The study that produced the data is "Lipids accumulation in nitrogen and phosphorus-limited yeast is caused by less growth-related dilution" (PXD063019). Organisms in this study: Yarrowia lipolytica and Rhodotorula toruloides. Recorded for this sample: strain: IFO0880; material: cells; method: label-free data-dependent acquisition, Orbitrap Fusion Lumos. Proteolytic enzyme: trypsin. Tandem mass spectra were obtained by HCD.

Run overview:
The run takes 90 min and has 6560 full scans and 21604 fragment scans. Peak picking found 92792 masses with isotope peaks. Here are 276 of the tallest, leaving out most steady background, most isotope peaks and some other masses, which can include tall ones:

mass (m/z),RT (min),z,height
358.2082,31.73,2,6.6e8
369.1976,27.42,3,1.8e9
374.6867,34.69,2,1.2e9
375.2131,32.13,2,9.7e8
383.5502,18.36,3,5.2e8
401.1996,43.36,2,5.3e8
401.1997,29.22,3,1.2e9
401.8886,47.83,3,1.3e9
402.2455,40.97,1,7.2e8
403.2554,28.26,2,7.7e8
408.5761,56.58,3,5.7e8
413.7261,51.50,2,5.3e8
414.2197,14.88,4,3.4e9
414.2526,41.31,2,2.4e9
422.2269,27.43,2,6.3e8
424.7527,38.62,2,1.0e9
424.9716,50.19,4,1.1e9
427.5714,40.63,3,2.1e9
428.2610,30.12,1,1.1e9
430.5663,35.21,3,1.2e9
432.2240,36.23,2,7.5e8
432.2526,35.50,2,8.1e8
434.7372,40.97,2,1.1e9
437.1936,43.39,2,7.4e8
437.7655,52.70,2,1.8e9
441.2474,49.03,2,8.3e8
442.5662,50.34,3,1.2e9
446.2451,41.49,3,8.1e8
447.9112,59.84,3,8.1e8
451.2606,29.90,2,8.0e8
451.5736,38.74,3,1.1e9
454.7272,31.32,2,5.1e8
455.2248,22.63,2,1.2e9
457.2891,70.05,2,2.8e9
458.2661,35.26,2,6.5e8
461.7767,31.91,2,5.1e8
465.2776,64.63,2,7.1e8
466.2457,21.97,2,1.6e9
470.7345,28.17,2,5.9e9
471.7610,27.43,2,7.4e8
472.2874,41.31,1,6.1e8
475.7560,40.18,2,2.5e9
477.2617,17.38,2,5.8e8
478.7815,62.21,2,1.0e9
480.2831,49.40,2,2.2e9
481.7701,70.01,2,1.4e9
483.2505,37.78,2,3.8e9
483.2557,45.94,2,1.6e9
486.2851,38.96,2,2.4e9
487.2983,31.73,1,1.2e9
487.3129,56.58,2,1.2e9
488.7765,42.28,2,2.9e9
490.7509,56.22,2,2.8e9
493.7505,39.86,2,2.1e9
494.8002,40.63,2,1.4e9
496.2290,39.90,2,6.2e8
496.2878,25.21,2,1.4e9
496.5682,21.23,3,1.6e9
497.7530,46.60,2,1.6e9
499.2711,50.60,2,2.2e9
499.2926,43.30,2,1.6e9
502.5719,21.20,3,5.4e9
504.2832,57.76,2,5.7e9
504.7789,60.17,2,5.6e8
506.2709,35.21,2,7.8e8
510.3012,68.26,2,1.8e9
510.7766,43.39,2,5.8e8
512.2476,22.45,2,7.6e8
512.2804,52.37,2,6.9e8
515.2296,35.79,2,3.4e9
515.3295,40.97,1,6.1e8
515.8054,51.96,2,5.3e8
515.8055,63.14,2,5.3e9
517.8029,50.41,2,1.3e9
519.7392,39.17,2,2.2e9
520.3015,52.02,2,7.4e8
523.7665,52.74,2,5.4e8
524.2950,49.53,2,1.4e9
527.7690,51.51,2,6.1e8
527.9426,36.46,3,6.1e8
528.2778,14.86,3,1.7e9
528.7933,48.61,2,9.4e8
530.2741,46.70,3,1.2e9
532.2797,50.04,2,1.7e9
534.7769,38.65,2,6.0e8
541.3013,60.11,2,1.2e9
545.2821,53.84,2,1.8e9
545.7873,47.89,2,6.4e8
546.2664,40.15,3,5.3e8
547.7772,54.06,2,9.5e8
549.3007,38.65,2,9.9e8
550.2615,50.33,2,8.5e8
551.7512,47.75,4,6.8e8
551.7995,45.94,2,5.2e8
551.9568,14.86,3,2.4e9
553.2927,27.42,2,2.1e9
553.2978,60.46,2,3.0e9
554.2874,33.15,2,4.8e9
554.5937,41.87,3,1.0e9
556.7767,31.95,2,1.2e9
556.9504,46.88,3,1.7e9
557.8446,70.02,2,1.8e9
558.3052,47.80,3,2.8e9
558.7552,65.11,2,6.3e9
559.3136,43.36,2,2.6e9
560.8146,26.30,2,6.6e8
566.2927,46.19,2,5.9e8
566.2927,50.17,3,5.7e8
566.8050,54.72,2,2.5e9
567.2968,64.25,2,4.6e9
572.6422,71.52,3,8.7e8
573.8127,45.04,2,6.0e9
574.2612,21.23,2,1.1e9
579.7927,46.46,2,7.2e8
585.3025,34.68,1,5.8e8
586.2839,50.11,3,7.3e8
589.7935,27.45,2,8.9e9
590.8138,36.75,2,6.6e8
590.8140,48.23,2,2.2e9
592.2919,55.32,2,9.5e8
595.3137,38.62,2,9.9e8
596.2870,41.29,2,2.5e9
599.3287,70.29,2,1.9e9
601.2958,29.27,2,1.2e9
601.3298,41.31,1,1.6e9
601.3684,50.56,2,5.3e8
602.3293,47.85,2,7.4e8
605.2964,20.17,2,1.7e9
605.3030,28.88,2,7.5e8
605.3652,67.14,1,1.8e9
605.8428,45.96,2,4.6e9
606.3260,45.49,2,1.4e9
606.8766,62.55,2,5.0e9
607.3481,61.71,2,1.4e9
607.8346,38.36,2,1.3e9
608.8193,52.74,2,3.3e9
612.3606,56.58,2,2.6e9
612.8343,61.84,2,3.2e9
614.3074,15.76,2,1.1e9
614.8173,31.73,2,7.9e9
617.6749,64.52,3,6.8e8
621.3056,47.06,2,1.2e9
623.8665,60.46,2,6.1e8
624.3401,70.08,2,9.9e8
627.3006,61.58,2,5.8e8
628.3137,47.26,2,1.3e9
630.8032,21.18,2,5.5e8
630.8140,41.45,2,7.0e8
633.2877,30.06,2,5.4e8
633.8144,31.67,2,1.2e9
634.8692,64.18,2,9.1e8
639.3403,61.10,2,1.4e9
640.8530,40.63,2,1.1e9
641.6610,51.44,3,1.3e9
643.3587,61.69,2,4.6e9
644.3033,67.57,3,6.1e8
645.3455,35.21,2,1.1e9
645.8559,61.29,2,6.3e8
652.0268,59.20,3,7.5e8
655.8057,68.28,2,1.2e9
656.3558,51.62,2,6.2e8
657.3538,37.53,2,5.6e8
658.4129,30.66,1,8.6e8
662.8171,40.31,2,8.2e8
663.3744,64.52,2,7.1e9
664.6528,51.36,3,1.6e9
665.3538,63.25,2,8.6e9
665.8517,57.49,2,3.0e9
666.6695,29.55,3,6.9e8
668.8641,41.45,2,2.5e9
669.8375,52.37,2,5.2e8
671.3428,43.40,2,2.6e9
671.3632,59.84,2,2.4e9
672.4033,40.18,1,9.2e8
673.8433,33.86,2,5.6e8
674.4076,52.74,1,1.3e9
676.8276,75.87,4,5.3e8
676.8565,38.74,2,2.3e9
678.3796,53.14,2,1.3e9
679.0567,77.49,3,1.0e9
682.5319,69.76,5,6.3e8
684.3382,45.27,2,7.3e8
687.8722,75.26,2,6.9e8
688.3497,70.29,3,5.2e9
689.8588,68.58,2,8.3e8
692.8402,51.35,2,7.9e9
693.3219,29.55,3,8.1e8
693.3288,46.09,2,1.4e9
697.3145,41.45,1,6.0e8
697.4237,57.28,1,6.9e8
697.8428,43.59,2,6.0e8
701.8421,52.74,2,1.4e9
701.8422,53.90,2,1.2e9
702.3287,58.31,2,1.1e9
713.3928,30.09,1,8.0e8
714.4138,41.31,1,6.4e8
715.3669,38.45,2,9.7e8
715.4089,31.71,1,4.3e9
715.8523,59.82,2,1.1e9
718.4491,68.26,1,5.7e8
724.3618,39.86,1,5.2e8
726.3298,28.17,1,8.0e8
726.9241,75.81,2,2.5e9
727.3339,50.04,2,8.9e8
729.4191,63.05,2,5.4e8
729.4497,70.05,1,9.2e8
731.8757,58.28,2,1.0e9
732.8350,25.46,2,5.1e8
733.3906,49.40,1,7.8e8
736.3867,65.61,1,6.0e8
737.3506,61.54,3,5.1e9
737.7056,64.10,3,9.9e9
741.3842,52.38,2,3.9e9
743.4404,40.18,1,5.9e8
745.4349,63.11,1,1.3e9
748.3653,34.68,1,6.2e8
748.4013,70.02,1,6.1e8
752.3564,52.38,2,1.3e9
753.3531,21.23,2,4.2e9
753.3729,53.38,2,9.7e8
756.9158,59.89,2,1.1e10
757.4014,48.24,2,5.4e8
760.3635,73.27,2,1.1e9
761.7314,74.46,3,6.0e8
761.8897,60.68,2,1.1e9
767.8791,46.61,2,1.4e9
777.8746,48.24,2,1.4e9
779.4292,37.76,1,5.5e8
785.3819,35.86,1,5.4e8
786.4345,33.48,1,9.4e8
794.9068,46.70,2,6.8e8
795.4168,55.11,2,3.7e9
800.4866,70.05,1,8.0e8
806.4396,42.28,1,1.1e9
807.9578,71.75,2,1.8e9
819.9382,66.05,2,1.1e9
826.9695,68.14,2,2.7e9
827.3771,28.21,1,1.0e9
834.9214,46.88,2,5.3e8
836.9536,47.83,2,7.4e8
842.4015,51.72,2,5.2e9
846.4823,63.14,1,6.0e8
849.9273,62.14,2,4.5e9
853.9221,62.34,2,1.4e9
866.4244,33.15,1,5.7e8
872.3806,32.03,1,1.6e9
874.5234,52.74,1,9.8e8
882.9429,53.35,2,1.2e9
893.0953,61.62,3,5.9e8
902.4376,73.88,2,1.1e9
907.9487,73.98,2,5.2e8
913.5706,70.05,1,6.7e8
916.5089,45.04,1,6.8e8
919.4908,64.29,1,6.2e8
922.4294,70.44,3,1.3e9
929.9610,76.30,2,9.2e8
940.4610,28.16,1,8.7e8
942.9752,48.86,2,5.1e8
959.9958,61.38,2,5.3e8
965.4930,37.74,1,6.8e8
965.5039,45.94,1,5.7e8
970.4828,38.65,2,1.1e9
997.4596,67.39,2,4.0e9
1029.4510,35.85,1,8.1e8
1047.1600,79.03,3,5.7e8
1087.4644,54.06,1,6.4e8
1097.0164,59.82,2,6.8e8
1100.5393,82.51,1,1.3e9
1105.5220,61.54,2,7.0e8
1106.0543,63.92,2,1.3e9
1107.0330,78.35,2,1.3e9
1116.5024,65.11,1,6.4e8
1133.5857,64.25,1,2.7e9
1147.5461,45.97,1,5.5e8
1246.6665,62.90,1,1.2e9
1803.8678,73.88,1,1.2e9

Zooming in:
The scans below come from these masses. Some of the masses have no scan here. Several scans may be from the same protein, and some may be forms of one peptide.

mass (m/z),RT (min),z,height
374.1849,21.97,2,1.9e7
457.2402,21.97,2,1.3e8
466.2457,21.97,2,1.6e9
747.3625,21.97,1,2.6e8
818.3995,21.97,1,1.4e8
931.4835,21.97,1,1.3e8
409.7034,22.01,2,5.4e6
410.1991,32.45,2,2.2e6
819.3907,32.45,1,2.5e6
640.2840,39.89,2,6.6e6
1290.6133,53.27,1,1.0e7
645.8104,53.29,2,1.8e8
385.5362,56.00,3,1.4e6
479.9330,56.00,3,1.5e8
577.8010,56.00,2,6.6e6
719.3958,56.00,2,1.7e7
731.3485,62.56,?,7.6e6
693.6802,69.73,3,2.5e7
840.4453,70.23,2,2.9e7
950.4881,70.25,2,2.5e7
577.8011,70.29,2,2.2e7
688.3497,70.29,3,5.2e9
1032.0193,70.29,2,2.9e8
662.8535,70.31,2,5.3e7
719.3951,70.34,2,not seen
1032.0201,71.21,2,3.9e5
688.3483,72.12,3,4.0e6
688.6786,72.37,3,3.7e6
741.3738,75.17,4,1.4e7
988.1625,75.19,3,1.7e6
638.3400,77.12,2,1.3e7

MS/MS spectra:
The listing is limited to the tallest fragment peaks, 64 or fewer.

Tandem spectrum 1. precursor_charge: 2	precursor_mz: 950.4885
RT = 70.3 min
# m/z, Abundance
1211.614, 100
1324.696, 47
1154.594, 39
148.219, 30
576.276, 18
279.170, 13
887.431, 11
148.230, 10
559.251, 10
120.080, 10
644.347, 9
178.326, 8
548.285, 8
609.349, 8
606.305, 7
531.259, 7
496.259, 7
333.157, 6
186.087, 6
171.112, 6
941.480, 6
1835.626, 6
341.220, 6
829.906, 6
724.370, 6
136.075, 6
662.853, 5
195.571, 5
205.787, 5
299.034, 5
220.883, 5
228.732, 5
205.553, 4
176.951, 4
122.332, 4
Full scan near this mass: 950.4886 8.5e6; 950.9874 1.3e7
Fragment matches:
mz,ion
1211.614,y11
1324.696,y12
1154.594,y10
576.276,b5
887.431,y7
559.251,b5-NH3
548.285,a5
609.349,y5
606.305,y11++
496.259,y4
171.112,internal IG
941.480,p-H2O++
341.220,internal NLI
724.370,y6
136.075,Y immonium
662.853,y12++
Peptide candidates:
* GYQNLIGPGLYDIHSPR [probable, 90%]

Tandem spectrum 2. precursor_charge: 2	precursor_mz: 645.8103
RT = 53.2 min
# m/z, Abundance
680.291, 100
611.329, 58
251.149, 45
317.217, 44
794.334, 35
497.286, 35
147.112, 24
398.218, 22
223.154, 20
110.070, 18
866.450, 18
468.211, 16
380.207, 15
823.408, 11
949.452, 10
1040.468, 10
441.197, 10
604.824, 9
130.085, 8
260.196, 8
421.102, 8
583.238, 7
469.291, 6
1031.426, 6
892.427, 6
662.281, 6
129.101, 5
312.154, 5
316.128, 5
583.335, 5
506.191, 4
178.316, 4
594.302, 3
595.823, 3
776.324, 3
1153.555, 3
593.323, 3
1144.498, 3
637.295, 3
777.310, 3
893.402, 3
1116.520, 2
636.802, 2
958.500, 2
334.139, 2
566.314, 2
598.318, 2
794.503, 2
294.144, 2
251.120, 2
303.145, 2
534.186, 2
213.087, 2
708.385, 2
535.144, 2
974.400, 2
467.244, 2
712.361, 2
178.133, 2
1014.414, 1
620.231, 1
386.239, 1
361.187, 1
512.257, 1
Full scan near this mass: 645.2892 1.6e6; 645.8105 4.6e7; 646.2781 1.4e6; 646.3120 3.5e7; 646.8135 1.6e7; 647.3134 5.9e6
Fragment matches:
mz,ion
680.291,y6
611.329,b5
251.149,b2
317.217,y3
794.334,y7
497.286,b4
147.112,y1
398.218,b3
223.154,a2
110.070,H immonium
468.211,y4
380.207,b3-H2O
823.408,b7
1040.468,y9
130.085,y1-NH3
260.196,y2
421.102,internal PDC(+47.98)G
583.238,y5
469.291,a4
1031.426,b9
662.281,y6-H2O
129.101,y1-H2O
583.335,a5
594.302,b5-NH3
776.324,y7-H2O
1153.555,y10
593.323,b5-H2O
1144.498,b10
637.295,p-NH3++
777.310,y7-NH3
893.402,y8
636.802,p-H2O++
534.186,internal PDC(+47.98)GL
213.087,internal PD
708.385,b6
974.400,b8
361.187,internal FVN
Peptide candidates:
* HLFVNPDC(+47.98)GLK [probable, 90%]

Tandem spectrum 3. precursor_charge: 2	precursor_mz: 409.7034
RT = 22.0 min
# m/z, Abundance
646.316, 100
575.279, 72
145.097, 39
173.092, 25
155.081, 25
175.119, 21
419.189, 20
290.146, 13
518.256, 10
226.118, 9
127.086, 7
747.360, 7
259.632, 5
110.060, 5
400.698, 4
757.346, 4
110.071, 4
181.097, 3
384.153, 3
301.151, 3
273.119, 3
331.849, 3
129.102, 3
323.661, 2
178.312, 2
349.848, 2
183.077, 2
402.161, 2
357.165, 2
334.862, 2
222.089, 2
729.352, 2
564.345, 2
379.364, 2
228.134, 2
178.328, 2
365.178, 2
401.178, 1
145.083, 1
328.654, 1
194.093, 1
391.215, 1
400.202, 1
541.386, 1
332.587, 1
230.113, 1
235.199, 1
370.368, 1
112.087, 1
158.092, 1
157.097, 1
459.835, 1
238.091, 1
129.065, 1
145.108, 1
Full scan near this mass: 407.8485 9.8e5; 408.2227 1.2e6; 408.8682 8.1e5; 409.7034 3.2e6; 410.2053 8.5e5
Fragment matches:
mz,ion
646.316,y6
575.279,y5
145.097,a2
173.092,b2
155.081,b2-H2O
175.119,y1
419.189,y3
290.146,y2
518.256,y4
226.118,b3-H2O
747.360,y7
259.632,y4++
400.698,p-H2O++
301.151,b4
273.119,y2-NH3
129.102,internal GV-CO
323.661,y6++
402.161,y3-NH3
729.352,y7-H2O
228.134,internal AGV
365.178,y7-H2O++
401.178,y3-H2O
230.113,internal TAG
112.087,R-NH3 immonium
158.092,y1-NH3
157.097,internal GV
129.065,internal AG
Peptide candidates:
* ATAGVEDR [secure, 99%]

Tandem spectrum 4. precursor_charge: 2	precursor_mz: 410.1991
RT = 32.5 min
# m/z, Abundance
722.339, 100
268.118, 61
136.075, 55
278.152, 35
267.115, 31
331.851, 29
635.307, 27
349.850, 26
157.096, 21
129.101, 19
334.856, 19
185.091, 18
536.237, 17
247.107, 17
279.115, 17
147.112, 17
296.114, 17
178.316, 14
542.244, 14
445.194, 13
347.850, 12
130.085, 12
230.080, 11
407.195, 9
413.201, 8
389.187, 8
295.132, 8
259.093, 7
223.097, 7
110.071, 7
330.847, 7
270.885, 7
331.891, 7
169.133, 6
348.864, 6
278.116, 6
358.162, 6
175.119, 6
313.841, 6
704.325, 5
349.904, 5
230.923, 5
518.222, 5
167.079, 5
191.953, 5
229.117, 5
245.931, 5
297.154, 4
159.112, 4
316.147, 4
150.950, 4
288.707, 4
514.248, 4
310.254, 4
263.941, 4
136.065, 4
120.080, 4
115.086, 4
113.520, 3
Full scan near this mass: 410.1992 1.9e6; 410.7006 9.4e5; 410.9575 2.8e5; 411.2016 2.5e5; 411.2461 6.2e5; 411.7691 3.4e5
Fragment matches:
mz,ion
722.339,y6
278.152,y2
635.307,y5
157.096,a2
129.101,y1-H2O
185.091,b2
536.237,y4
147.112,y1
542.244,b5
445.194,internal SVEE
130.085,y1-NH3
407.195,y3
413.201,b4
389.187,y3-H2O
358.162,internal VEE
704.325,y6-H2O
518.222,y4-H2O
167.079,b2-H2O
316.147,internal SVE
514.248,a5
Peptide candidates:
* PSVEEMK [secure, 99%]

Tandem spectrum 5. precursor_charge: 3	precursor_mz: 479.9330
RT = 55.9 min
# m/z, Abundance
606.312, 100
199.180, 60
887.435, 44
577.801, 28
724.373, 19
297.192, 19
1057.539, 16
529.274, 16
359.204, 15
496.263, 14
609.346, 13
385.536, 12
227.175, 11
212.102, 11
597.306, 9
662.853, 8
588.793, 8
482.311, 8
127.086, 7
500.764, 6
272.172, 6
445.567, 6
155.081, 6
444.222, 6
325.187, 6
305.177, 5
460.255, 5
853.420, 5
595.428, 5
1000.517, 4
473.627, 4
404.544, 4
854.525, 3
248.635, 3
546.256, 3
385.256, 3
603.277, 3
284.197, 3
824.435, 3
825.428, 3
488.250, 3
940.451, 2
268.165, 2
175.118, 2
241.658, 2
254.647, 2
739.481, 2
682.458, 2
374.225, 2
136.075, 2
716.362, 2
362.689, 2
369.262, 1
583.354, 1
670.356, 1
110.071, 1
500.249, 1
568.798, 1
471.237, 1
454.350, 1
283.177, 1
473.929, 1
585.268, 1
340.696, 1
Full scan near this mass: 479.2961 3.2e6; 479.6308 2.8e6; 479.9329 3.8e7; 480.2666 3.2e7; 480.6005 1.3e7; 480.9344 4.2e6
Relative to scan 1, this peptide measures about 462.19 Da lighter. Shared peaks include that scan's y4, y5, y6, y7, y11++ and y12++.
Fragment matches:
mz,ion
606.312,y11++
199.180,a2
887.435,y7
577.801,y10++
724.373,y6
1057.539,y9
529.274,y9++
359.204,y3
496.263,y4
609.346,y5
385.536,y10+++
227.175,b2
212.102,internal GPG
597.306,y11-H2O++
662.853,y12++
127.086,internal GP-CO
500.764,y8++
272.172,y2
155.081,internal GP
444.222,y7++
325.187,internal IGPG
305.177,y5++
1000.517,y8
404.544,y11+++
248.635,y4++
546.256,internal PGLYD
284.197,b3
268.165,internal IGP
175.118,y1
136.075,Y immonium
362.689,y6++
110.071,H immonium
568.798,y10-H2O++
473.929,p-H2O+++
Peptide candidates:
* LIGPGLYDIHSPR [secure, 99%]

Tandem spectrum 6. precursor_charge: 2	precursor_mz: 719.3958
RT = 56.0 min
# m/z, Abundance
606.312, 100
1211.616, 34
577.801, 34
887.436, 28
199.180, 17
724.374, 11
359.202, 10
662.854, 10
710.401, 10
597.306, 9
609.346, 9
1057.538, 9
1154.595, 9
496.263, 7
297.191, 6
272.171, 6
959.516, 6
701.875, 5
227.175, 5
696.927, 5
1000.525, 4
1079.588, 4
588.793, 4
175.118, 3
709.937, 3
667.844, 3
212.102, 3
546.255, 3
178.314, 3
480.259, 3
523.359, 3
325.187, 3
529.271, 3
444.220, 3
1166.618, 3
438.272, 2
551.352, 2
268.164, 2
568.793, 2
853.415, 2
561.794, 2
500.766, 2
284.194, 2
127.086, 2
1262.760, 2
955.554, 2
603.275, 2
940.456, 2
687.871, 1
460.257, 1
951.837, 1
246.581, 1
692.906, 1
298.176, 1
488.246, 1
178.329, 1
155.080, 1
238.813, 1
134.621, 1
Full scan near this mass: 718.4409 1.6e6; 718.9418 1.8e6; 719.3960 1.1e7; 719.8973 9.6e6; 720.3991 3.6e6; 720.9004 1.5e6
The same neutral mass as scan 5, at another charge and at about the same time. Shared peaks include scan 5's y7++, y8, y8++, y9, y9++, y10++, y11++ and y12++.
Fragment matches:
mz,ion
606.312,y11++
1211.616,y11
577.801,y10++
887.436,y7
199.180,a2
724.374,y6
359.202,y3
662.854,y12++
597.306,y11-H2O++
609.346,y5
1057.538,y9
1154.595,y10
496.263,y4
272.171,y2
227.175,b2
1000.525,y8
1079.588,b10
175.118,y1
212.102,internal GPG
546.255,internal PGLYD
523.359,a6
325.187,internal IGPG
529.271,y9++
444.220,y7++
1166.618,b11
438.272,b5
551.352,b6
268.164,internal IGP
568.793,y10-H2O++
500.766,y8++
284.194,b3
127.086,internal GP-CO
155.080,internal GP
Peptide candidates:
* LIGPGLYDIHSPR [secure, 99%]

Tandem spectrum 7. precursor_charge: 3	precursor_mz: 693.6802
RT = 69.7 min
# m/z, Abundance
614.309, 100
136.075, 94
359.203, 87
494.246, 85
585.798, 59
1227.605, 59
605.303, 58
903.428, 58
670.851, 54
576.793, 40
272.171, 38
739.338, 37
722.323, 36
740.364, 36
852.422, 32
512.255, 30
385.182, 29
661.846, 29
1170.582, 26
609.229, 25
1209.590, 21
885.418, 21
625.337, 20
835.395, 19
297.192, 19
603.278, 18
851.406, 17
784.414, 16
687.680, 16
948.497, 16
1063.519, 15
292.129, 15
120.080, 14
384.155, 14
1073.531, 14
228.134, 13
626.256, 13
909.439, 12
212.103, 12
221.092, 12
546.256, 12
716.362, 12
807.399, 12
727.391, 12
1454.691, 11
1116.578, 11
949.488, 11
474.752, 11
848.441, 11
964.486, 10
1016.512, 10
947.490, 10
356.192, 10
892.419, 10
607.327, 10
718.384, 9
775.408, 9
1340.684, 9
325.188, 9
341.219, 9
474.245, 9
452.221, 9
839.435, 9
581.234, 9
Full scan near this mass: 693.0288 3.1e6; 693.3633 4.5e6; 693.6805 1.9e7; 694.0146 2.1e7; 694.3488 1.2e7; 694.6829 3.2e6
Fragment matches:
mz,ion
614.309,y11++
136.075,Y immonium
359.203,y3
494.246,y4-H2O
585.798,y10++
1227.605,y11
605.303,y11-H2O++
903.428,y7
670.851,y12++
576.793,y10-H2O++
272.171,y2
739.338,b6
722.323,b6-NH3
740.364,y6
852.422,b7
512.255,y4
661.846,y12-H2O++
1170.582,y10
609.229,b5-NH3
1209.590,y11-H2O
885.418,y7-H2O
625.337,y5
835.395,b7-NH3
784.414,y14++
687.680,p-H2O+++
1063.519,b10
292.129,internal YQ
384.155,b3
1073.531,y9
228.134,internal NL
626.256,b5
909.439,b8
212.103,internal GPG
221.092,b2
546.256,internal PGLYD
727.391,y13++
1454.691,b13
949.488,y17-H2O++
848.441,y15++
1016.512,y8
356.192,internal QNL
892.419,b8-NH3
607.327,y5-H2O
718.384,y13-H2O++
775.408,y14-H2O++
1340.684,y12
325.188,internal IGPG
341.219,internal NLI
452.221,y7++
839.435,y15-H2O++
Peptide candidates:
* YGYQNLIGPGLYDIH(+15.99)SPR [probable, 90%]

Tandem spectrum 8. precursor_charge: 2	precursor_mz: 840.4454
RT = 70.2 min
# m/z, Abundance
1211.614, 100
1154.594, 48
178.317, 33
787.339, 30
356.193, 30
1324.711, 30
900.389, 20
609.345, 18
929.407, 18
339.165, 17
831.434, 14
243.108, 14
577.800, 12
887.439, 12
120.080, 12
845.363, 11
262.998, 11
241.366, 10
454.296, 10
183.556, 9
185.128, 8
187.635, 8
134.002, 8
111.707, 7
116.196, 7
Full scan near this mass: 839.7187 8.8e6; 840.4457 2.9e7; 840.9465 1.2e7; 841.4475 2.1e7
Compared with scan 1, this peptide measures about 220.09 Da lighter. The two peak together, so the shorter may have broken off the longer in the ion source. Recurring here: scan 1's y5, y7, y10, y11 and y12. Shifted by that mass: that scan's b5 to 356.193 (b3 here).
Fragment matches:
mz,ion
1211.614,y11
1154.594,y10
356.193,b3
1324.711,y12
609.345,y5
339.165,b3-NH3
831.434,p-H2O++
243.108,b2
577.800,y10++
887.439,y7
Peptide candidates:
* QNLIGPGLYDIHSPR [probable, 90%]

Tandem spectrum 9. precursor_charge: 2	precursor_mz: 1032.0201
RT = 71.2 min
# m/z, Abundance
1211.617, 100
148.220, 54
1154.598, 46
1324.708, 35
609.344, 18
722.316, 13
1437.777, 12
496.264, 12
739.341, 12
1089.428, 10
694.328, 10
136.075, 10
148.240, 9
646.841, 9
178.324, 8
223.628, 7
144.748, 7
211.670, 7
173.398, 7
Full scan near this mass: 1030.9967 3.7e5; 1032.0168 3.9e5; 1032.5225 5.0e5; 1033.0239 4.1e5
Relative to scan 7, this peptide measures about 15.99 Da lighter. Shared peaks include scan 7's b6. Shifted by that mass: scan 7's y4 to 496.264, y5 to 609.344, y10 to 1154.598, y11 to 1211.617, y12 to 1324.708.
Fragment matches:
mz,ion
1211.617,y11
1154.598,y10
1324.708,y12
609.344,y5
722.316,b6-NH3
1437.777,y13
496.264,y4
739.341,b6
136.075,Y immonium
Peptide candidates:
* YGYQNLIGPGLYDIHSPR [probable, 90%]

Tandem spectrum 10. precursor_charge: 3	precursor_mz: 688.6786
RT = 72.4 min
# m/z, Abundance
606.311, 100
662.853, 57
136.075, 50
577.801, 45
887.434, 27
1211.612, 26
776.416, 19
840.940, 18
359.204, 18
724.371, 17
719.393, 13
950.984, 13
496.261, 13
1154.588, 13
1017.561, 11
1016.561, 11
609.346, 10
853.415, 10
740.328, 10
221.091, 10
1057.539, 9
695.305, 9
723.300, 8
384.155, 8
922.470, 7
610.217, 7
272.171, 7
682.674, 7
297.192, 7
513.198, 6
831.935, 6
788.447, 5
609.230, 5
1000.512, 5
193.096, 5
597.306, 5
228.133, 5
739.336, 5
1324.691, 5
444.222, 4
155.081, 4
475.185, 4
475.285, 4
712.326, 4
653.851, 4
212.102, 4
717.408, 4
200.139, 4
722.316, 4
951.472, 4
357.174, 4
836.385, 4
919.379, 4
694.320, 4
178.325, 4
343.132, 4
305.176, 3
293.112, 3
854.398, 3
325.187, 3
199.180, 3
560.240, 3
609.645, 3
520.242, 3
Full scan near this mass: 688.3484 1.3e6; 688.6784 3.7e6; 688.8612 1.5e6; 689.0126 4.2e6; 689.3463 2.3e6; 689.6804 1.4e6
Against scan 9, this peptide measures about 0.99 Da heavier. Shared peaks include that scan's y4, y5, y10, y11 and y12. Shifted by that mass: that scan's b6 to 740.328.
Fragment matches:
mz,ion
606.311,y11++
662.853,y12++
136.075,Y immonium
577.801,y10++
887.434,y7
1211.612,y11
776.416,y14++
840.940,y15++
359.204,y3
724.371,y6
719.393,y13++
950.984,y17++
496.261,y4
1154.588,y10
609.346,y5
853.415,b7
740.328,b6
221.091,b2
1057.539,y9
723.300,b6-NH3
384.155,b3
922.470,y16++
610.217,b5-NH3
272.171,y2
682.674,p-H2O+++
513.198,b4
831.935,y15-H2O++
609.230,b5-H2O
1000.512,y8
193.096,a2
597.306,y11-H2O++
228.133,internal NL
1324.691,y12
444.222,y7++
155.081,internal GP
712.326,a6
653.851,y12-H2O++
212.102,internal GPG
200.139,internal NL-CO
722.316,b6-H2O
357.174,internal Q(+0.98)NL
836.385,b7-NH3
305.176,y5++
293.112,internal YQ(+0.98)
325.187,internal IGPG
520.242,internal YQ(+0.98)NL
Peptide candidates:
* YGYQ(+0.98)NLIGPGLYDIHSPR [secure, 99%]

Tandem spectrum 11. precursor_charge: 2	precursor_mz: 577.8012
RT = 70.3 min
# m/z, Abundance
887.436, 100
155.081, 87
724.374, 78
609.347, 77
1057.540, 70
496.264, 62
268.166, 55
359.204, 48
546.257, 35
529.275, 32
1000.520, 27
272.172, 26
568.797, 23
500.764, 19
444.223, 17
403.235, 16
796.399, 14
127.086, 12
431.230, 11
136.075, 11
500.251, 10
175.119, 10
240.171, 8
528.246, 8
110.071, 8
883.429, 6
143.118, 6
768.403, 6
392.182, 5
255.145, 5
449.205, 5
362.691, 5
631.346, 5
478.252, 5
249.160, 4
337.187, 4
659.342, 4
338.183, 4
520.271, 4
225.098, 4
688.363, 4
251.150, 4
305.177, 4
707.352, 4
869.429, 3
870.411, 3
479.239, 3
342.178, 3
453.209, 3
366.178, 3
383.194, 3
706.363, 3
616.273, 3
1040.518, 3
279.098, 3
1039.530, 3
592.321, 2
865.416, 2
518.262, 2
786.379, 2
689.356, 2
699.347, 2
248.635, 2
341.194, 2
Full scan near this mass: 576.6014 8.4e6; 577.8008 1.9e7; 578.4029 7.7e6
Relative to scan 6, this peptide measures about 283.19 Da lighter. The peaks in common include that scan's y5, y6, y7, y7++, y8, y8++, y9 and y9++. Moved by the same mass: scan 6's b5 to 155.081 (b2 here), b6 to 268.166 (b3 here), b10 to 796.399 (b7 here), b11 to 883.429 (b8 here).
Fragment matches:
mz,ion
887.436,y7
155.081,b2
724.374,y6
609.347,y5
1057.540,y9
496.264,y4
268.166,b3
359.204,y3
546.257,b5
529.275,y9++
1000.520,y8
272.172,y2
568.797,p-H2O++
500.764,y8++
444.223,y7++
403.235,a4
796.399,b7
127.086,a2
431.230,b4
136.075,Y immonium
175.119,y1
240.171,a3
528.246,b5-H2O
110.071,H immonium
883.429,b8
768.403,a7
392.182,internal LYD
255.145,y2-NH3
449.205,internal GLYD
362.691,y6++
631.346,a6
478.252,y4-H2O
659.342,b6
338.183,internal IHS
520.271,y9-H2O++
225.098,internal HS
251.150,internal IH
305.177,y5++
707.352,y6-NH3
869.429,y7-H2O
870.411,y7-NH3
479.239,y4-NH3
342.178,y3-NH3
453.209,internal DIHS
366.178,internal DIH
706.363,y6-H2O
1040.518,y9-NH3
279.098,internal YD
1039.530,y9-H2O
592.321,y5-NH3
865.416,b8-H2O
518.262,a5
341.194,y3-H2O
Peptide candidates:
* PGLYDIHSPR [secure, 99%]

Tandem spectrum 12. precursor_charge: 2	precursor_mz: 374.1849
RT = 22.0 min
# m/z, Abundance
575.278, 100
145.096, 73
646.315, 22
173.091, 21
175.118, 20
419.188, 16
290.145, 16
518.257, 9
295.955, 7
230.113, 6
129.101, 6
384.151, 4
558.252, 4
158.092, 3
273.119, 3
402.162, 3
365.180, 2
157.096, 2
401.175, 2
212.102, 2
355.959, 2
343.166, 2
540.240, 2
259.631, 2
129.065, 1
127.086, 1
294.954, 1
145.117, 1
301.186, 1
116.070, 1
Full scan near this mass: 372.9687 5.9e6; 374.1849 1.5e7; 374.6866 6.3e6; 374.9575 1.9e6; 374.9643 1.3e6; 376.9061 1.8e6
Relative to scan 3, the neutral mass is about 71.04 Da lighter. The peaks in common include that scan's y1, y2, y3, y4, y4++, y5 and y6. Shifted by that mass: that scan's b4 to 230.113 (b3 here).
Fragment matches:
mz,ion
575.278,y5
145.096,a2
646.315,y6
173.091,b2
175.118,y1
419.188,y3
290.145,y2
518.257,y4
230.113,b3
129.101,internal GV-CO
558.252,y5-NH3
158.092,y1-NH3
273.119,y2-NH3
402.162,y3-NH3
365.180,p-H2O++
157.096,internal GV
401.175,y3-H2O
212.102,b3-H2O
259.631,y4++
129.065,internal AG
Peptide candidates:
* TAGVEDR [secure, 99%]

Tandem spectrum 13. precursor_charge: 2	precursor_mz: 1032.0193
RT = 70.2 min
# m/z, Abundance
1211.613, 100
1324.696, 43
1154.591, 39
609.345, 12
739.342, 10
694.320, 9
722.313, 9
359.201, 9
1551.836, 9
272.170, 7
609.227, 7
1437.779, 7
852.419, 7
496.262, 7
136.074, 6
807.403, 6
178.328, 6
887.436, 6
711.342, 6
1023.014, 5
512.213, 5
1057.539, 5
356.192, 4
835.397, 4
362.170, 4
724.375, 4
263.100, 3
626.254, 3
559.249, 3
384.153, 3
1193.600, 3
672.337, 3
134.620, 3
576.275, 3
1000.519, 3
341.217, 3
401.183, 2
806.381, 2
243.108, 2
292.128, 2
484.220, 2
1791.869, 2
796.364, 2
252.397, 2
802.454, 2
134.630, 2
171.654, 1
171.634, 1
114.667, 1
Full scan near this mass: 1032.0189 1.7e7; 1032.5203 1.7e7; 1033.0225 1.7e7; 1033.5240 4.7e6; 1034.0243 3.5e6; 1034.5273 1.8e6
Same precursor as scan 9. The peaks in common include that scan's b6, y4, y5, y10, y11, y12 and y13.
Fragment matches:
mz,ion
1211.613,y11
1324.696,y12
1154.591,y10
609.345,y5
739.342,b6
722.313,b6-NH3
359.201,y3
1551.836,y14
272.170,y2
609.227,b5-NH3
1437.779,y13
852.419,b7
496.262,y4
136.074,Y immonium
887.436,y7
711.342,a6
1023.014,p-H2O++
512.213,b4
1057.539,y9
356.192,internal QNL
835.397,b7-NH3
724.375,y6
626.254,b5
384.153,b3
1193.600,y11-H2O
1000.519,y8
341.217,internal NLI
243.108,internal QN
292.128,internal YQ
484.220,a4
1791.869,b16
Peptide candidates:
* YGYQNLIGPGLYDIHSPR [secure, 99%]

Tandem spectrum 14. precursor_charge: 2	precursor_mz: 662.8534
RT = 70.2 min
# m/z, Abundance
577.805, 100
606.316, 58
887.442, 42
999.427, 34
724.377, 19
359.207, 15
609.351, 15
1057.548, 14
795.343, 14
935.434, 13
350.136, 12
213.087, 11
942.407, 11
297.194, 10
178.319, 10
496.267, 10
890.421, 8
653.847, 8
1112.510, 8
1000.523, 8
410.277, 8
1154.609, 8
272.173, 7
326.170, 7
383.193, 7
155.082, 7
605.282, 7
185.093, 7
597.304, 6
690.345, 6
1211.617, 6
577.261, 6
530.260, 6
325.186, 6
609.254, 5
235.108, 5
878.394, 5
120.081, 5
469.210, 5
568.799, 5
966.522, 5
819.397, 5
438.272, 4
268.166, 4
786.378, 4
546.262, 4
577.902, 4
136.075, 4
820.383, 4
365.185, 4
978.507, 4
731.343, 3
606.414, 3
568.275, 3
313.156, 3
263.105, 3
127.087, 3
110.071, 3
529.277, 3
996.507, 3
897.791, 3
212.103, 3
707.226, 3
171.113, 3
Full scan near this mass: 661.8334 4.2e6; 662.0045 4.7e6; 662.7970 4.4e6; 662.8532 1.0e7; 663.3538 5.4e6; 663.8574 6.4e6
Compared with scan 6, this peptide measures about 113.08 Da lighter. Shared peaks include that scan's y7, y8, y9, y9++, y10, y10++, y11 and y11++. Shifted by that mass: scan 6's b3 to 171.113 (b2 here), b5 to 325.186 (b4 here), b6 to 438.272 (b5 here), b10 to 966.522 (b9 here).
Fragment matches:
mz,ion
577.805,y10++
606.316,y11++
887.442,y7
724.377,y6
359.207,y3
609.351,y5
1057.548,y9
297.194,a4
496.267,y4
653.847,p-H2O++
1000.523,y8
410.277,a5
1154.609,y10
272.173,y2
155.082,internal GP
185.093,internal SP
597.304,y11-H2O++
1211.617,y11
325.186,b4
568.799,y10-H2O++
966.522,b9
438.272,b5
268.166,b3
546.262,internal PGLYD
136.075,Y immonium
127.087,internal GP-CO
110.071,H immonium
529.277,y9++
212.103,internal GPG
171.113,b2
Peptide candidates:
* IGPGLYDIHSPR [secure, 99%]

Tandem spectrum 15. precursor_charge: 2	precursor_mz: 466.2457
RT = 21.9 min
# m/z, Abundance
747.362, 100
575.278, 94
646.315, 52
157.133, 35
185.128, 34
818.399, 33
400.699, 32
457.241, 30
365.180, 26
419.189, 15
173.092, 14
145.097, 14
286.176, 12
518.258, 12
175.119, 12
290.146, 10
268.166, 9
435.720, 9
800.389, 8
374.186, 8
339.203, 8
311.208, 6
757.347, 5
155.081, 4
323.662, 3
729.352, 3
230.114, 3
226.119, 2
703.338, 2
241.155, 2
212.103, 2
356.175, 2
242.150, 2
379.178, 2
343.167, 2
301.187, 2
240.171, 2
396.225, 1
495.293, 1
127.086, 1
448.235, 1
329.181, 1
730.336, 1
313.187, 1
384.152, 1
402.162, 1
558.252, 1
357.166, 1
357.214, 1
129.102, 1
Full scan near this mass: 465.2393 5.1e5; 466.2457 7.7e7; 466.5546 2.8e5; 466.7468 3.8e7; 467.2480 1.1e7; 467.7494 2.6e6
Relative to scan 3, this peptide measures about 113.08 Da heavier. Recurring here: scan 3's y1, y2, y3, y4, y5, y6, y6++ and y7. Moved by the same mass: scan 3's b2 to 286.176 (b3 here).
Fragment matches:
mz,ion
747.362,y7
575.278,y5
646.315,y6
157.133,a2
185.128,b2
818.399,y8
400.699,y8-H2O++
457.241,p-H2O++
365.180,y7-H2O++
419.189,y3
173.092,internal AT
145.097,internal AT-CO
286.176,b3
518.258,y4
175.119,y1
290.146,y2
268.166,b3-H2O
800.389,y8-H2O
374.186,y7++
339.203,b4-H2O
155.081,internal AT-H2O
323.662,y6++
729.352,y7-H2O
230.114,internal TAG
212.103,internal TAG-H2O
396.225,b5-H2O
495.293,b6-H2O
329.181,internal TAGV
730.336,y7-NH3
402.162,y3-NH3
558.252,y5-NH3
357.214,b4
Peptide candidates:
* LATAGVEDR [secure, 99%]

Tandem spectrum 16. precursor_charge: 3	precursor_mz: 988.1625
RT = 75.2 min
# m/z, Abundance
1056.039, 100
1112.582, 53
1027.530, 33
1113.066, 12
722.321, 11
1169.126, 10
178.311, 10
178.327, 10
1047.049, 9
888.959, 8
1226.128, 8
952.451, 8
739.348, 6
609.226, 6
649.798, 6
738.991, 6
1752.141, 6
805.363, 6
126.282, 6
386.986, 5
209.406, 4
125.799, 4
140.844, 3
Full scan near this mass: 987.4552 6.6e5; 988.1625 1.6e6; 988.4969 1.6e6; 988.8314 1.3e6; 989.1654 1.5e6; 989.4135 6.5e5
Against scan 7, the neutral mass is about 883.45 Da heavier. Recurring here: scan 7's b6. Moved by the same mass, divided by the ion's charge: scan 7's y10++ to 1027.530 (y18++ here), y11++ to 1056.039 (y19++ here), y12++ to 1112.582 (y20++ here), y13++ to 1169.126 (y21++ here).
Fragment matches:
mz,ion
1056.039,y19++
1112.582,y20++
1027.530,y18++
722.321,b6-NH3
1169.126,y21++
739.348,b6
Peptide candidates:
* YGYQNLIGPGLYDIHSPRVPSVEEMK [uncertain, 60%]

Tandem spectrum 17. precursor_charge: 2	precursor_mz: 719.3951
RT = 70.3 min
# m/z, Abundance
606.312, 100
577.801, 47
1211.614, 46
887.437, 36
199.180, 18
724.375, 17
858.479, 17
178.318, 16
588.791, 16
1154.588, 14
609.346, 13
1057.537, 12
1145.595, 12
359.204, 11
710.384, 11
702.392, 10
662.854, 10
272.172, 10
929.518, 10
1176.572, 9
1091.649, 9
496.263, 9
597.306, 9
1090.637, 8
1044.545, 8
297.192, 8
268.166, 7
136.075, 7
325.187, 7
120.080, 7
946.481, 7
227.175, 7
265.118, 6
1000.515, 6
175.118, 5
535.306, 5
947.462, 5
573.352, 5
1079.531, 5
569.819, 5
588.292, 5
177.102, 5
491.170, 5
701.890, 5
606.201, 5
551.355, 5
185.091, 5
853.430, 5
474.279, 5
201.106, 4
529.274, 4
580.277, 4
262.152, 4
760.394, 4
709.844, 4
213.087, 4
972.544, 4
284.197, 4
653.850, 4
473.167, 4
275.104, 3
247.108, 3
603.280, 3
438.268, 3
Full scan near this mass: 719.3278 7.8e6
The same precursor as scan 6, but 14 min later. The peaks in common include that scan's y8, y9, y9++, y10, y10++, y11, y11++ and y12++.
Fragment matches:
mz,ion
606.312,y11++
577.801,y10++
1211.614,y11
887.437,y7
199.180,a2
724.375,y6
1154.588,y10
609.346,y5
1057.537,y9
359.204,y3
710.384,p-H2O++
662.854,y12++
272.172,y2
496.263,y4
597.306,y11-H2O++
268.166,internal IGP
136.075,Y immonium
325.187,internal IGPG
227.175,b2
1000.515,y8
175.118,y1
551.355,b6
185.091,internal SP
529.274,y9++
284.197,b3
653.850,y12-H2O++
438.268,b5
Peptide candidates:
* LIGPGLYDIHSPR [secure, 99%]

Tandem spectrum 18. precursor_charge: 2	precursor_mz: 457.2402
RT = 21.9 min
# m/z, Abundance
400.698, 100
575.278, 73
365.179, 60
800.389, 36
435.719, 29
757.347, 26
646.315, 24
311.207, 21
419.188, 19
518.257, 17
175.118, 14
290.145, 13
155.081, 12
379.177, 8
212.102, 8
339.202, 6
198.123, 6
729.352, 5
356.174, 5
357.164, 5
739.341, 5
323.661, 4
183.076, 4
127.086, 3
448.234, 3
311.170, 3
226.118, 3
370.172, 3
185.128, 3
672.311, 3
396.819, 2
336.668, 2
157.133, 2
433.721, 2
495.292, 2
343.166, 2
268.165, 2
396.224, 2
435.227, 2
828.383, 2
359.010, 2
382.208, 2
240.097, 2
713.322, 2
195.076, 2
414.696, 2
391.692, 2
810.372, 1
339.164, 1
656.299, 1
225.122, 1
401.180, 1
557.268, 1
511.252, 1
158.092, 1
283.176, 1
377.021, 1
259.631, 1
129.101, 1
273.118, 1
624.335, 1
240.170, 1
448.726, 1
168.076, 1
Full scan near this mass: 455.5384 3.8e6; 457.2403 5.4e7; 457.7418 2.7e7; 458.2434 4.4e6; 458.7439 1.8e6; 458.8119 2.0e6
Against scan 15, the neutral mass is about 18.01 Da lighter. Recurring here: scan 15's b2, y1, y2, y3, y4, y5, y6 and y6++. Moved by the same mass, divided by the ion's charge: scan 15's b3 to 268.165, b4 to 339.202, y7 to 729.352, y7++ to 365.179, y8 to 800.389.
Fragment matches:
mz,ion
400.698,y8++
575.278,y5
365.179,y7++
800.389,y8
646.315,y6
311.207,a4
419.188,y3
518.257,y4
175.118,y1
290.145,y2
155.081,internal AT(-18.01)
212.102,internal T(-18.01)AG
339.202,b4
729.352,y7
356.174,y7-H2O++
323.661,y6++
127.086,internal AT(-18.01)-CO
448.234,p-H2O++
311.170,internal T(-18.01)AGV
226.118,internal AT(-18.01)A
185.128,b2
157.133,a2
495.292,b6
268.165,b3
396.224,b5
391.692,y8-H2O++
401.180,y3-H2O
557.268,y5-H2O
158.092,y1-NH3
259.631,y4++
273.118,y2-NH3
624.335,b7
240.170,a3
448.726,p-NH3++
Peptide candidates:
* LAT(-18.01)AGVEDR [probable, 90%]

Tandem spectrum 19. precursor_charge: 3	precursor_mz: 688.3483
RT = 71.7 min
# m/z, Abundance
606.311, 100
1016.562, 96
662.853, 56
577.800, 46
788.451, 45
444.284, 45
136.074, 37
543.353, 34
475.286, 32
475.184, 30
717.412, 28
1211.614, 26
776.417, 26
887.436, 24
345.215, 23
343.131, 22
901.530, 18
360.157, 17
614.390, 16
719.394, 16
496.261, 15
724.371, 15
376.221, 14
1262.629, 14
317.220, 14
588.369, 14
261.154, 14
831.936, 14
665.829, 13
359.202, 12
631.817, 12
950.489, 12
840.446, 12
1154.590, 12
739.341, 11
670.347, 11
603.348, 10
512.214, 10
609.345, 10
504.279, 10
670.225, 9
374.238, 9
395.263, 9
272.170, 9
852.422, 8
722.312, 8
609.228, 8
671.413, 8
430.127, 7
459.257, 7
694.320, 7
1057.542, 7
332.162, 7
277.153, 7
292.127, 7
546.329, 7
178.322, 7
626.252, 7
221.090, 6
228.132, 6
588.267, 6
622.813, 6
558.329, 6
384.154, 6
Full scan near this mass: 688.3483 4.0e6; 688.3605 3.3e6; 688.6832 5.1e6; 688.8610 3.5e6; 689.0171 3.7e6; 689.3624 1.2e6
The same neutral mass as scan 13, at another charge, but 2 min later. Shared peaks include that scan's y3, y4, y5, y6, y7, y9, y10 and y11.
Fragment matches:
mz,ion
606.311,y11++
662.853,y12++
577.800,y10++
136.074,Y immonium
1211.614,y11
776.417,y14++
887.436,y7
719.394,y13++
496.261,y4
724.371,y6
831.936,y15-NH3++
359.202,y3
950.489,y17++
840.446,y15++
1154.590,y10
739.341,b6
512.214,b4
609.345,y5
272.170,y2
852.422,b7
722.312,b6-NH3
609.228,b5-NH3
1057.542,y9
277.153,internal LY
292.127,internal YQ
626.252,b5
221.090,b2
228.132,internal NL
384.154,b3
Peptide candidates:
* YGYQNLIGPGLYDIHSPR [secure, 99%]

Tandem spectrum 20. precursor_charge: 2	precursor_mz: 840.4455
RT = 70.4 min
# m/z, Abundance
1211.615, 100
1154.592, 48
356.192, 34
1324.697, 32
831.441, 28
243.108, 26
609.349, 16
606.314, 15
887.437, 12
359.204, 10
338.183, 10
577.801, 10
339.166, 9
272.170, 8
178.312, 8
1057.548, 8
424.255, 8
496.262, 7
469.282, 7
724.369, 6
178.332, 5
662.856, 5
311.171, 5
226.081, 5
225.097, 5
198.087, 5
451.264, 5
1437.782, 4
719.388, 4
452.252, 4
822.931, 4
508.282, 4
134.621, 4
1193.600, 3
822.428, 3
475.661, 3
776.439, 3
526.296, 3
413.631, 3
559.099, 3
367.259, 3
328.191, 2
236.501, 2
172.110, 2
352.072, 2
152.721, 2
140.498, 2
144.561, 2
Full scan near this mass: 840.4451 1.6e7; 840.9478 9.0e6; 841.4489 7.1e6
Same precursor as scan 8 and at about the same time. Shared peaks include that scan's b2, b3, y5, y7, y10, y10++, y11 and y12.
Fragment matches:
mz,ion
1211.615,y11
1154.592,y10
356.192,b3
1324.697,y12
831.441,p-H2O++
243.108,b2
609.349,y5
606.314,y11++
887.437,y7
359.204,y3
338.183,b3-H2O
577.801,y10++
339.166,b3-NH3
272.170,y2
1057.548,y9
496.262,y4
469.282,b4
724.369,y6
662.856,y12++
226.081,b2-NH3
225.097,b2-H2O
451.264,b4-H2O
1437.782,y13
719.388,y13++
452.252,b4-NH3
508.282,b5-H2O
1193.600,y11-H2O
776.439,b8-NH3
526.296,b5
328.191,a3
Peptide candidates:
* QNLIGPGLYDIHSPR [secure, 99%]

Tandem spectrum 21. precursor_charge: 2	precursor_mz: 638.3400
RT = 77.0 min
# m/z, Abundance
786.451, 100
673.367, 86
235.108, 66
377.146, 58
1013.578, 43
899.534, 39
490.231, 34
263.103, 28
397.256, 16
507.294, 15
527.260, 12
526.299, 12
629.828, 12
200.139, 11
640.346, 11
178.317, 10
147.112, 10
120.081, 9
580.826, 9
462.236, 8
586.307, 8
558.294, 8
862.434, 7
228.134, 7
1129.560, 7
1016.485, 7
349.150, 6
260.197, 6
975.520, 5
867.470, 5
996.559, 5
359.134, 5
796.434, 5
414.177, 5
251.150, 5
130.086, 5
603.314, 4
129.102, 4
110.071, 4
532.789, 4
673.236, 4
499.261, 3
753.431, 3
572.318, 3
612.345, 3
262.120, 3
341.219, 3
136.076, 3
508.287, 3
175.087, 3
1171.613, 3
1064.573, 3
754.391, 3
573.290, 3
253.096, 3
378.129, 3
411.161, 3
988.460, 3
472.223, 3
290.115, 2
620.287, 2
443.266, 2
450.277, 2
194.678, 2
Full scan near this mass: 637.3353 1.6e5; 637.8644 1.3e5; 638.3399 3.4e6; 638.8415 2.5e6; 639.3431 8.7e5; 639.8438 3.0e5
Fragment matches:
mz,ion
786.451,y6
673.367,y5
235.108,a2
377.146,b3
1013.578,y8
899.534,y7
490.231,b4
263.103,b2
397.256,y3
507.294,y8++
527.260,internal IFEH
526.299,y4
629.828,p-NH3++
200.139,internal NL-CO
147.112,y1
120.081,F immonium
580.826,y9++
462.236,a4
228.134,internal NL
1129.560,b9
1016.485,b8
349.150,a3
260.197,y2
996.559,y8-NH3
359.134,b3-H2O
414.177,internal FEH
251.150,internal HI
130.086,y1-NH3
603.314,b5
129.102,y1-H2O
110.071,H immonium
572.318,y9-NH3++
262.120,internal FN
341.219,internal NLI
508.287,y4-H2O
472.223,b4-H2O
Peptide candidates:
* DFNLIFEHIK [secure, 99%]

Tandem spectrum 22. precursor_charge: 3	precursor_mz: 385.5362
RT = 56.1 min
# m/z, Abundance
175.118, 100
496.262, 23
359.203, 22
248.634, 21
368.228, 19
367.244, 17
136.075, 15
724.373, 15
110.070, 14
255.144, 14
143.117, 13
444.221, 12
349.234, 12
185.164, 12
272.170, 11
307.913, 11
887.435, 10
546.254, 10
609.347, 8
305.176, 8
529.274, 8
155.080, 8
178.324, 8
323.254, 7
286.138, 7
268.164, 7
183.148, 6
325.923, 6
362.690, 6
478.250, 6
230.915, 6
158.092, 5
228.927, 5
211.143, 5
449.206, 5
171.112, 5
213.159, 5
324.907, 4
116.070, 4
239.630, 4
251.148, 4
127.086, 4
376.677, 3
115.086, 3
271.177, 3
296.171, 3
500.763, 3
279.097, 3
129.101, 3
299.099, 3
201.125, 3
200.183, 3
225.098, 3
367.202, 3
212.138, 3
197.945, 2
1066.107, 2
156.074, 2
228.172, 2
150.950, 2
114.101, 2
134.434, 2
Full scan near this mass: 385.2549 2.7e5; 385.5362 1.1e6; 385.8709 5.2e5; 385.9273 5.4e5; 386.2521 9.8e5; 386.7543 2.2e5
The same neutral mass as scan 11, at another charge, but 14 min earlier. Recurring here: scan 11's y5, y5++, y6, y6++, y7, y7++, y8++ and y9++.
Fragment matches:
mz,ion
175.118,y1
496.262,y4
359.203,y3
248.634,y4++
136.075,Y immonium
724.373,y6
110.070,H immonium
255.144,y2-NH3
143.117,internal GL-CO
444.221,y7++
272.170,y2
887.435,y7
546.254,b5
609.347,y5
305.176,y5++
529.274,y9++
155.080,b2
268.164,b3
362.690,y6++
478.250,y4-H2O
158.092,y1-NH3
171.112,internal GL
239.630,y4-H2O++
251.148,internal IH
127.086,a2
296.171,y5-H2O++
500.763,y8++
279.097,internal YD
225.098,internal HS
Peptide candidates:
* PGLYDIHSPR [secure, 99%]

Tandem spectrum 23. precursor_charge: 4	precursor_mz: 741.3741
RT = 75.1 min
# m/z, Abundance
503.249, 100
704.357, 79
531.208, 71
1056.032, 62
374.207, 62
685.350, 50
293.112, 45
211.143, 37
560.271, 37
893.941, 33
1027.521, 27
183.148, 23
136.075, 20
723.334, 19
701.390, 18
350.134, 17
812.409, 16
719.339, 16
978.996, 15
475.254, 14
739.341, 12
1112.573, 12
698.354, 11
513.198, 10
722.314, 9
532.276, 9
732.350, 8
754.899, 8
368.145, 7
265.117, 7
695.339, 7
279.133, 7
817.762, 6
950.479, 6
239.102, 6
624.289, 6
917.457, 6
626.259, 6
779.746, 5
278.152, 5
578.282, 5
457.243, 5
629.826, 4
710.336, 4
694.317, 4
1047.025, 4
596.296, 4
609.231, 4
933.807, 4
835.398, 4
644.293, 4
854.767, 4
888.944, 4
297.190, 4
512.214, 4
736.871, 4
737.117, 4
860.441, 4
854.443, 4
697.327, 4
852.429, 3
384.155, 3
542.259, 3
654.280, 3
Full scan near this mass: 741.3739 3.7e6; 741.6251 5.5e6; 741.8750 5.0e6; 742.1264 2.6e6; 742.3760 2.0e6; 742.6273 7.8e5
Against scan 13, the neutral mass is about 899.44 Da heavier. The peaks in common include that scan's b3, b4, b5, b6 and b7.
Fragment matches:
mz,ion
704.357,y19+++
1056.032,y19++
685.350,y18+++
893.941,y15++
1027.521,y18++
136.075,Y immonium
812.409,y14++
978.996,y17++
739.341,b6
1112.573,y20++
698.354,y12++
722.314,b6-NH3
754.899,y13++
817.762,y22+++
950.479,y16++
626.259,b5
779.746,y21+++
278.152,y2
629.826,y11++
1047.025,y19-H2O++
596.296,y15+++
609.231,b5-NH3
933.807,y25+++
835.398,b7-NH3
512.214,b4
736.871,p-H2O++++
737.117,p-NH3++++
860.441,y23+++
852.429,b7
384.155,b3
Peptide candidates:
* YGYQNLIGPGLYDIHSPRVPSVEEMK [secure, 99%]

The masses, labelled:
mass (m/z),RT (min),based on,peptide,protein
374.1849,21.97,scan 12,TAGVEDR,5-methyltetrahydropteroyltriglutamate--homocysteine S-methyltransferase (A0A2T0A131)
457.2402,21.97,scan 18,LAT(-18.01)AGVEDR,5-methyltetrahydropteroyltriglutamate--homocysteine S-methyltransferase (A0A2T0A131)
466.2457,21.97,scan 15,LATAGVEDR,5-methyltetrahydropteroyltriglutamate--homocysteine S-methyltransferase (A0A2T0A131)
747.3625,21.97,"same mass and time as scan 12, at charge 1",TAGVEDR,5-methyltetrahydropteroyltriglutamate--homocysteine S-methyltransferase (A0A2T0A131)
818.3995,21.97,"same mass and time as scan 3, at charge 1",ATAGVEDR,5-methyltetrahydropteroyltriglutamate--homocysteine S-methyltransferase (A0A2T0A131)
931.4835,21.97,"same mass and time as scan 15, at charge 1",LATAGVEDR,5-methyltetrahydropteroyltriglutamate--homocysteine S-methyltransferase (A0A2T0A131)
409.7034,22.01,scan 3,ATAGVEDR,5-methyltetrahydropteroyltriglutamate--homocysteine S-methyltransferase (A0A2T0A131)
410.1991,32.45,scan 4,PSVEEMK,5-methyltetrahydropteroyltriglutamate--homocysteine S-methyltransferase (A0A2T0A131)
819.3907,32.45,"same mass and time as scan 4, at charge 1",PSVEEMK,5-methyltetrahydropteroyltriglutamate--homocysteine S-methyltransferase (A0A2T0A131)
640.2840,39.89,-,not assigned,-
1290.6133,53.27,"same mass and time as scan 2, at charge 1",HLFVNPDC(+47.98)GLK,5-methyltetrahydropteroyltriglutamate--homocysteine S-methyltransferase (A0A2T0A131)
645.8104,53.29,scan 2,HLFVNPDC(+47.98)GLK,5-methyltetrahydropteroyltriglutamate--homocysteine S-methyltransferase (A0A2T0A131)
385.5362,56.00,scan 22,PGLYDIHSPR,5-methyltetrahydropteroyltriglutamate--homocysteine S-methyltransferase (A0A2T0A131)
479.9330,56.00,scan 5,LIGPGLYDIHSPR,5-methyltetrahydropteroyltriglutamate--homocysteine S-methyltransferase (A0A2T0A131)
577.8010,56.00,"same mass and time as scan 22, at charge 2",PGLYDIHSPR,5-methyltetrahydropteroyltriglutamate--homocysteine S-methyltransferase (A0A2T0A131)
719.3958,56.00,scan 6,LIGPGLYDIHSPR,5-methyltetrahydropteroyltriglutamate--homocysteine S-methyltransferase (A0A2T0A131)
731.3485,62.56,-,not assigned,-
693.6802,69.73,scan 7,YGYQNLIGPGLYDIH(+15.99)SPR,5-methyltetrahydropteroyltriglutamate--homocysteine S-methyltransferase (A0A2T0A131)
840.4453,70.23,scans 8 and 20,QNLIGPGLYDIHSPR,5-methyltetrahydropteroyltriglutamate--homocysteine S-methyltransferase (A0A2T0A131)
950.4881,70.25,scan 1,GYQNLIGPGLYDIHSPR,5-methyltetrahydropteroyltriglutamate--homocysteine S-methyltransferase (A0A2T0A131)
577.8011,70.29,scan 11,PGLYDIHSPR,5-methyltetrahydropteroyltriglutamate--homocysteine S-methyltransferase (A0A2T0A131)
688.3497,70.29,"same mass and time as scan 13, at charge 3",YGYQNLIGPGLYDIHSPR,5-methyltetrahydropteroyltriglutamate--homocysteine S-methyltransferase (A0A2T0A131)
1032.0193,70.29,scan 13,YGYQNLIGPGLYDIHSPR,5-methyltetrahydropteroyltriglutamate--homocysteine S-methyltransferase (A0A2T0A131)
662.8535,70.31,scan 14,IGPGLYDIHSPR,5-methyltetrahydropteroyltriglutamate--homocysteine S-methyltransferase (A0A2T0A131)
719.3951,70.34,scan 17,LIGPGLYDIHSPR,5-methyltetrahydropteroyltriglutamate--homocysteine S-methyltransferase (A0A2T0A131)
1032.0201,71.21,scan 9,YGYQNLIGPGLYDIHSPR,5-methyltetrahydropteroyltriglutamate--homocysteine S-methyltransferase (A0A2T0A131)
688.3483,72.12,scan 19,YGYQNLIGPGLYDIHSPR,5-methyltetrahydropteroyltriglutamate--homocysteine S-methyltransferase (A0A2T0A131)
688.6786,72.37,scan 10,YGYQ(+0.98)NLIGPGLYDIHSPR,5-methyltetrahydropteroyltriglutamate--homocysteine S-methyltransferase (A0A2T0A131)
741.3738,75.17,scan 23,YGYQNLIGPGLYDIHSPRVPSVEEMK,5-methyltetrahydropteroyltriglutamate--homocysteine S-methyltransferase (A0A2T0A131)
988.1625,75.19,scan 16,YGYQNLIGPGLYDIHSPRVPSVEEMK (uncertain),"5-methyltetrahydropteroyltriglutamate--homocysteine S-methyltransferase (A0A2T0A131), if the peptide is right"
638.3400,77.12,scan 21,DFNLIFEHIK,5-methyltetrahydropteroyltriglutamate--homocysteine S-methyltransferase (A0A2T0A131)

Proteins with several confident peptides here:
- Scans 1, 2, 3, 4, 5, 6, 7, 8, 9, 10, 11, 12, 13, 14, 15, 17, 18, 19, 20, 21, 22 and 23: 13 peptides of 5-methyltetrahydropteroyltriglutamate--homocysteine S-methyltransferase (AAT19DRAFT_9825, A0A2T0A131). These scans cover residues 638-646, 657-666, 691-716 and 731-741 of its 767 residues. Scan 16 may belong here too.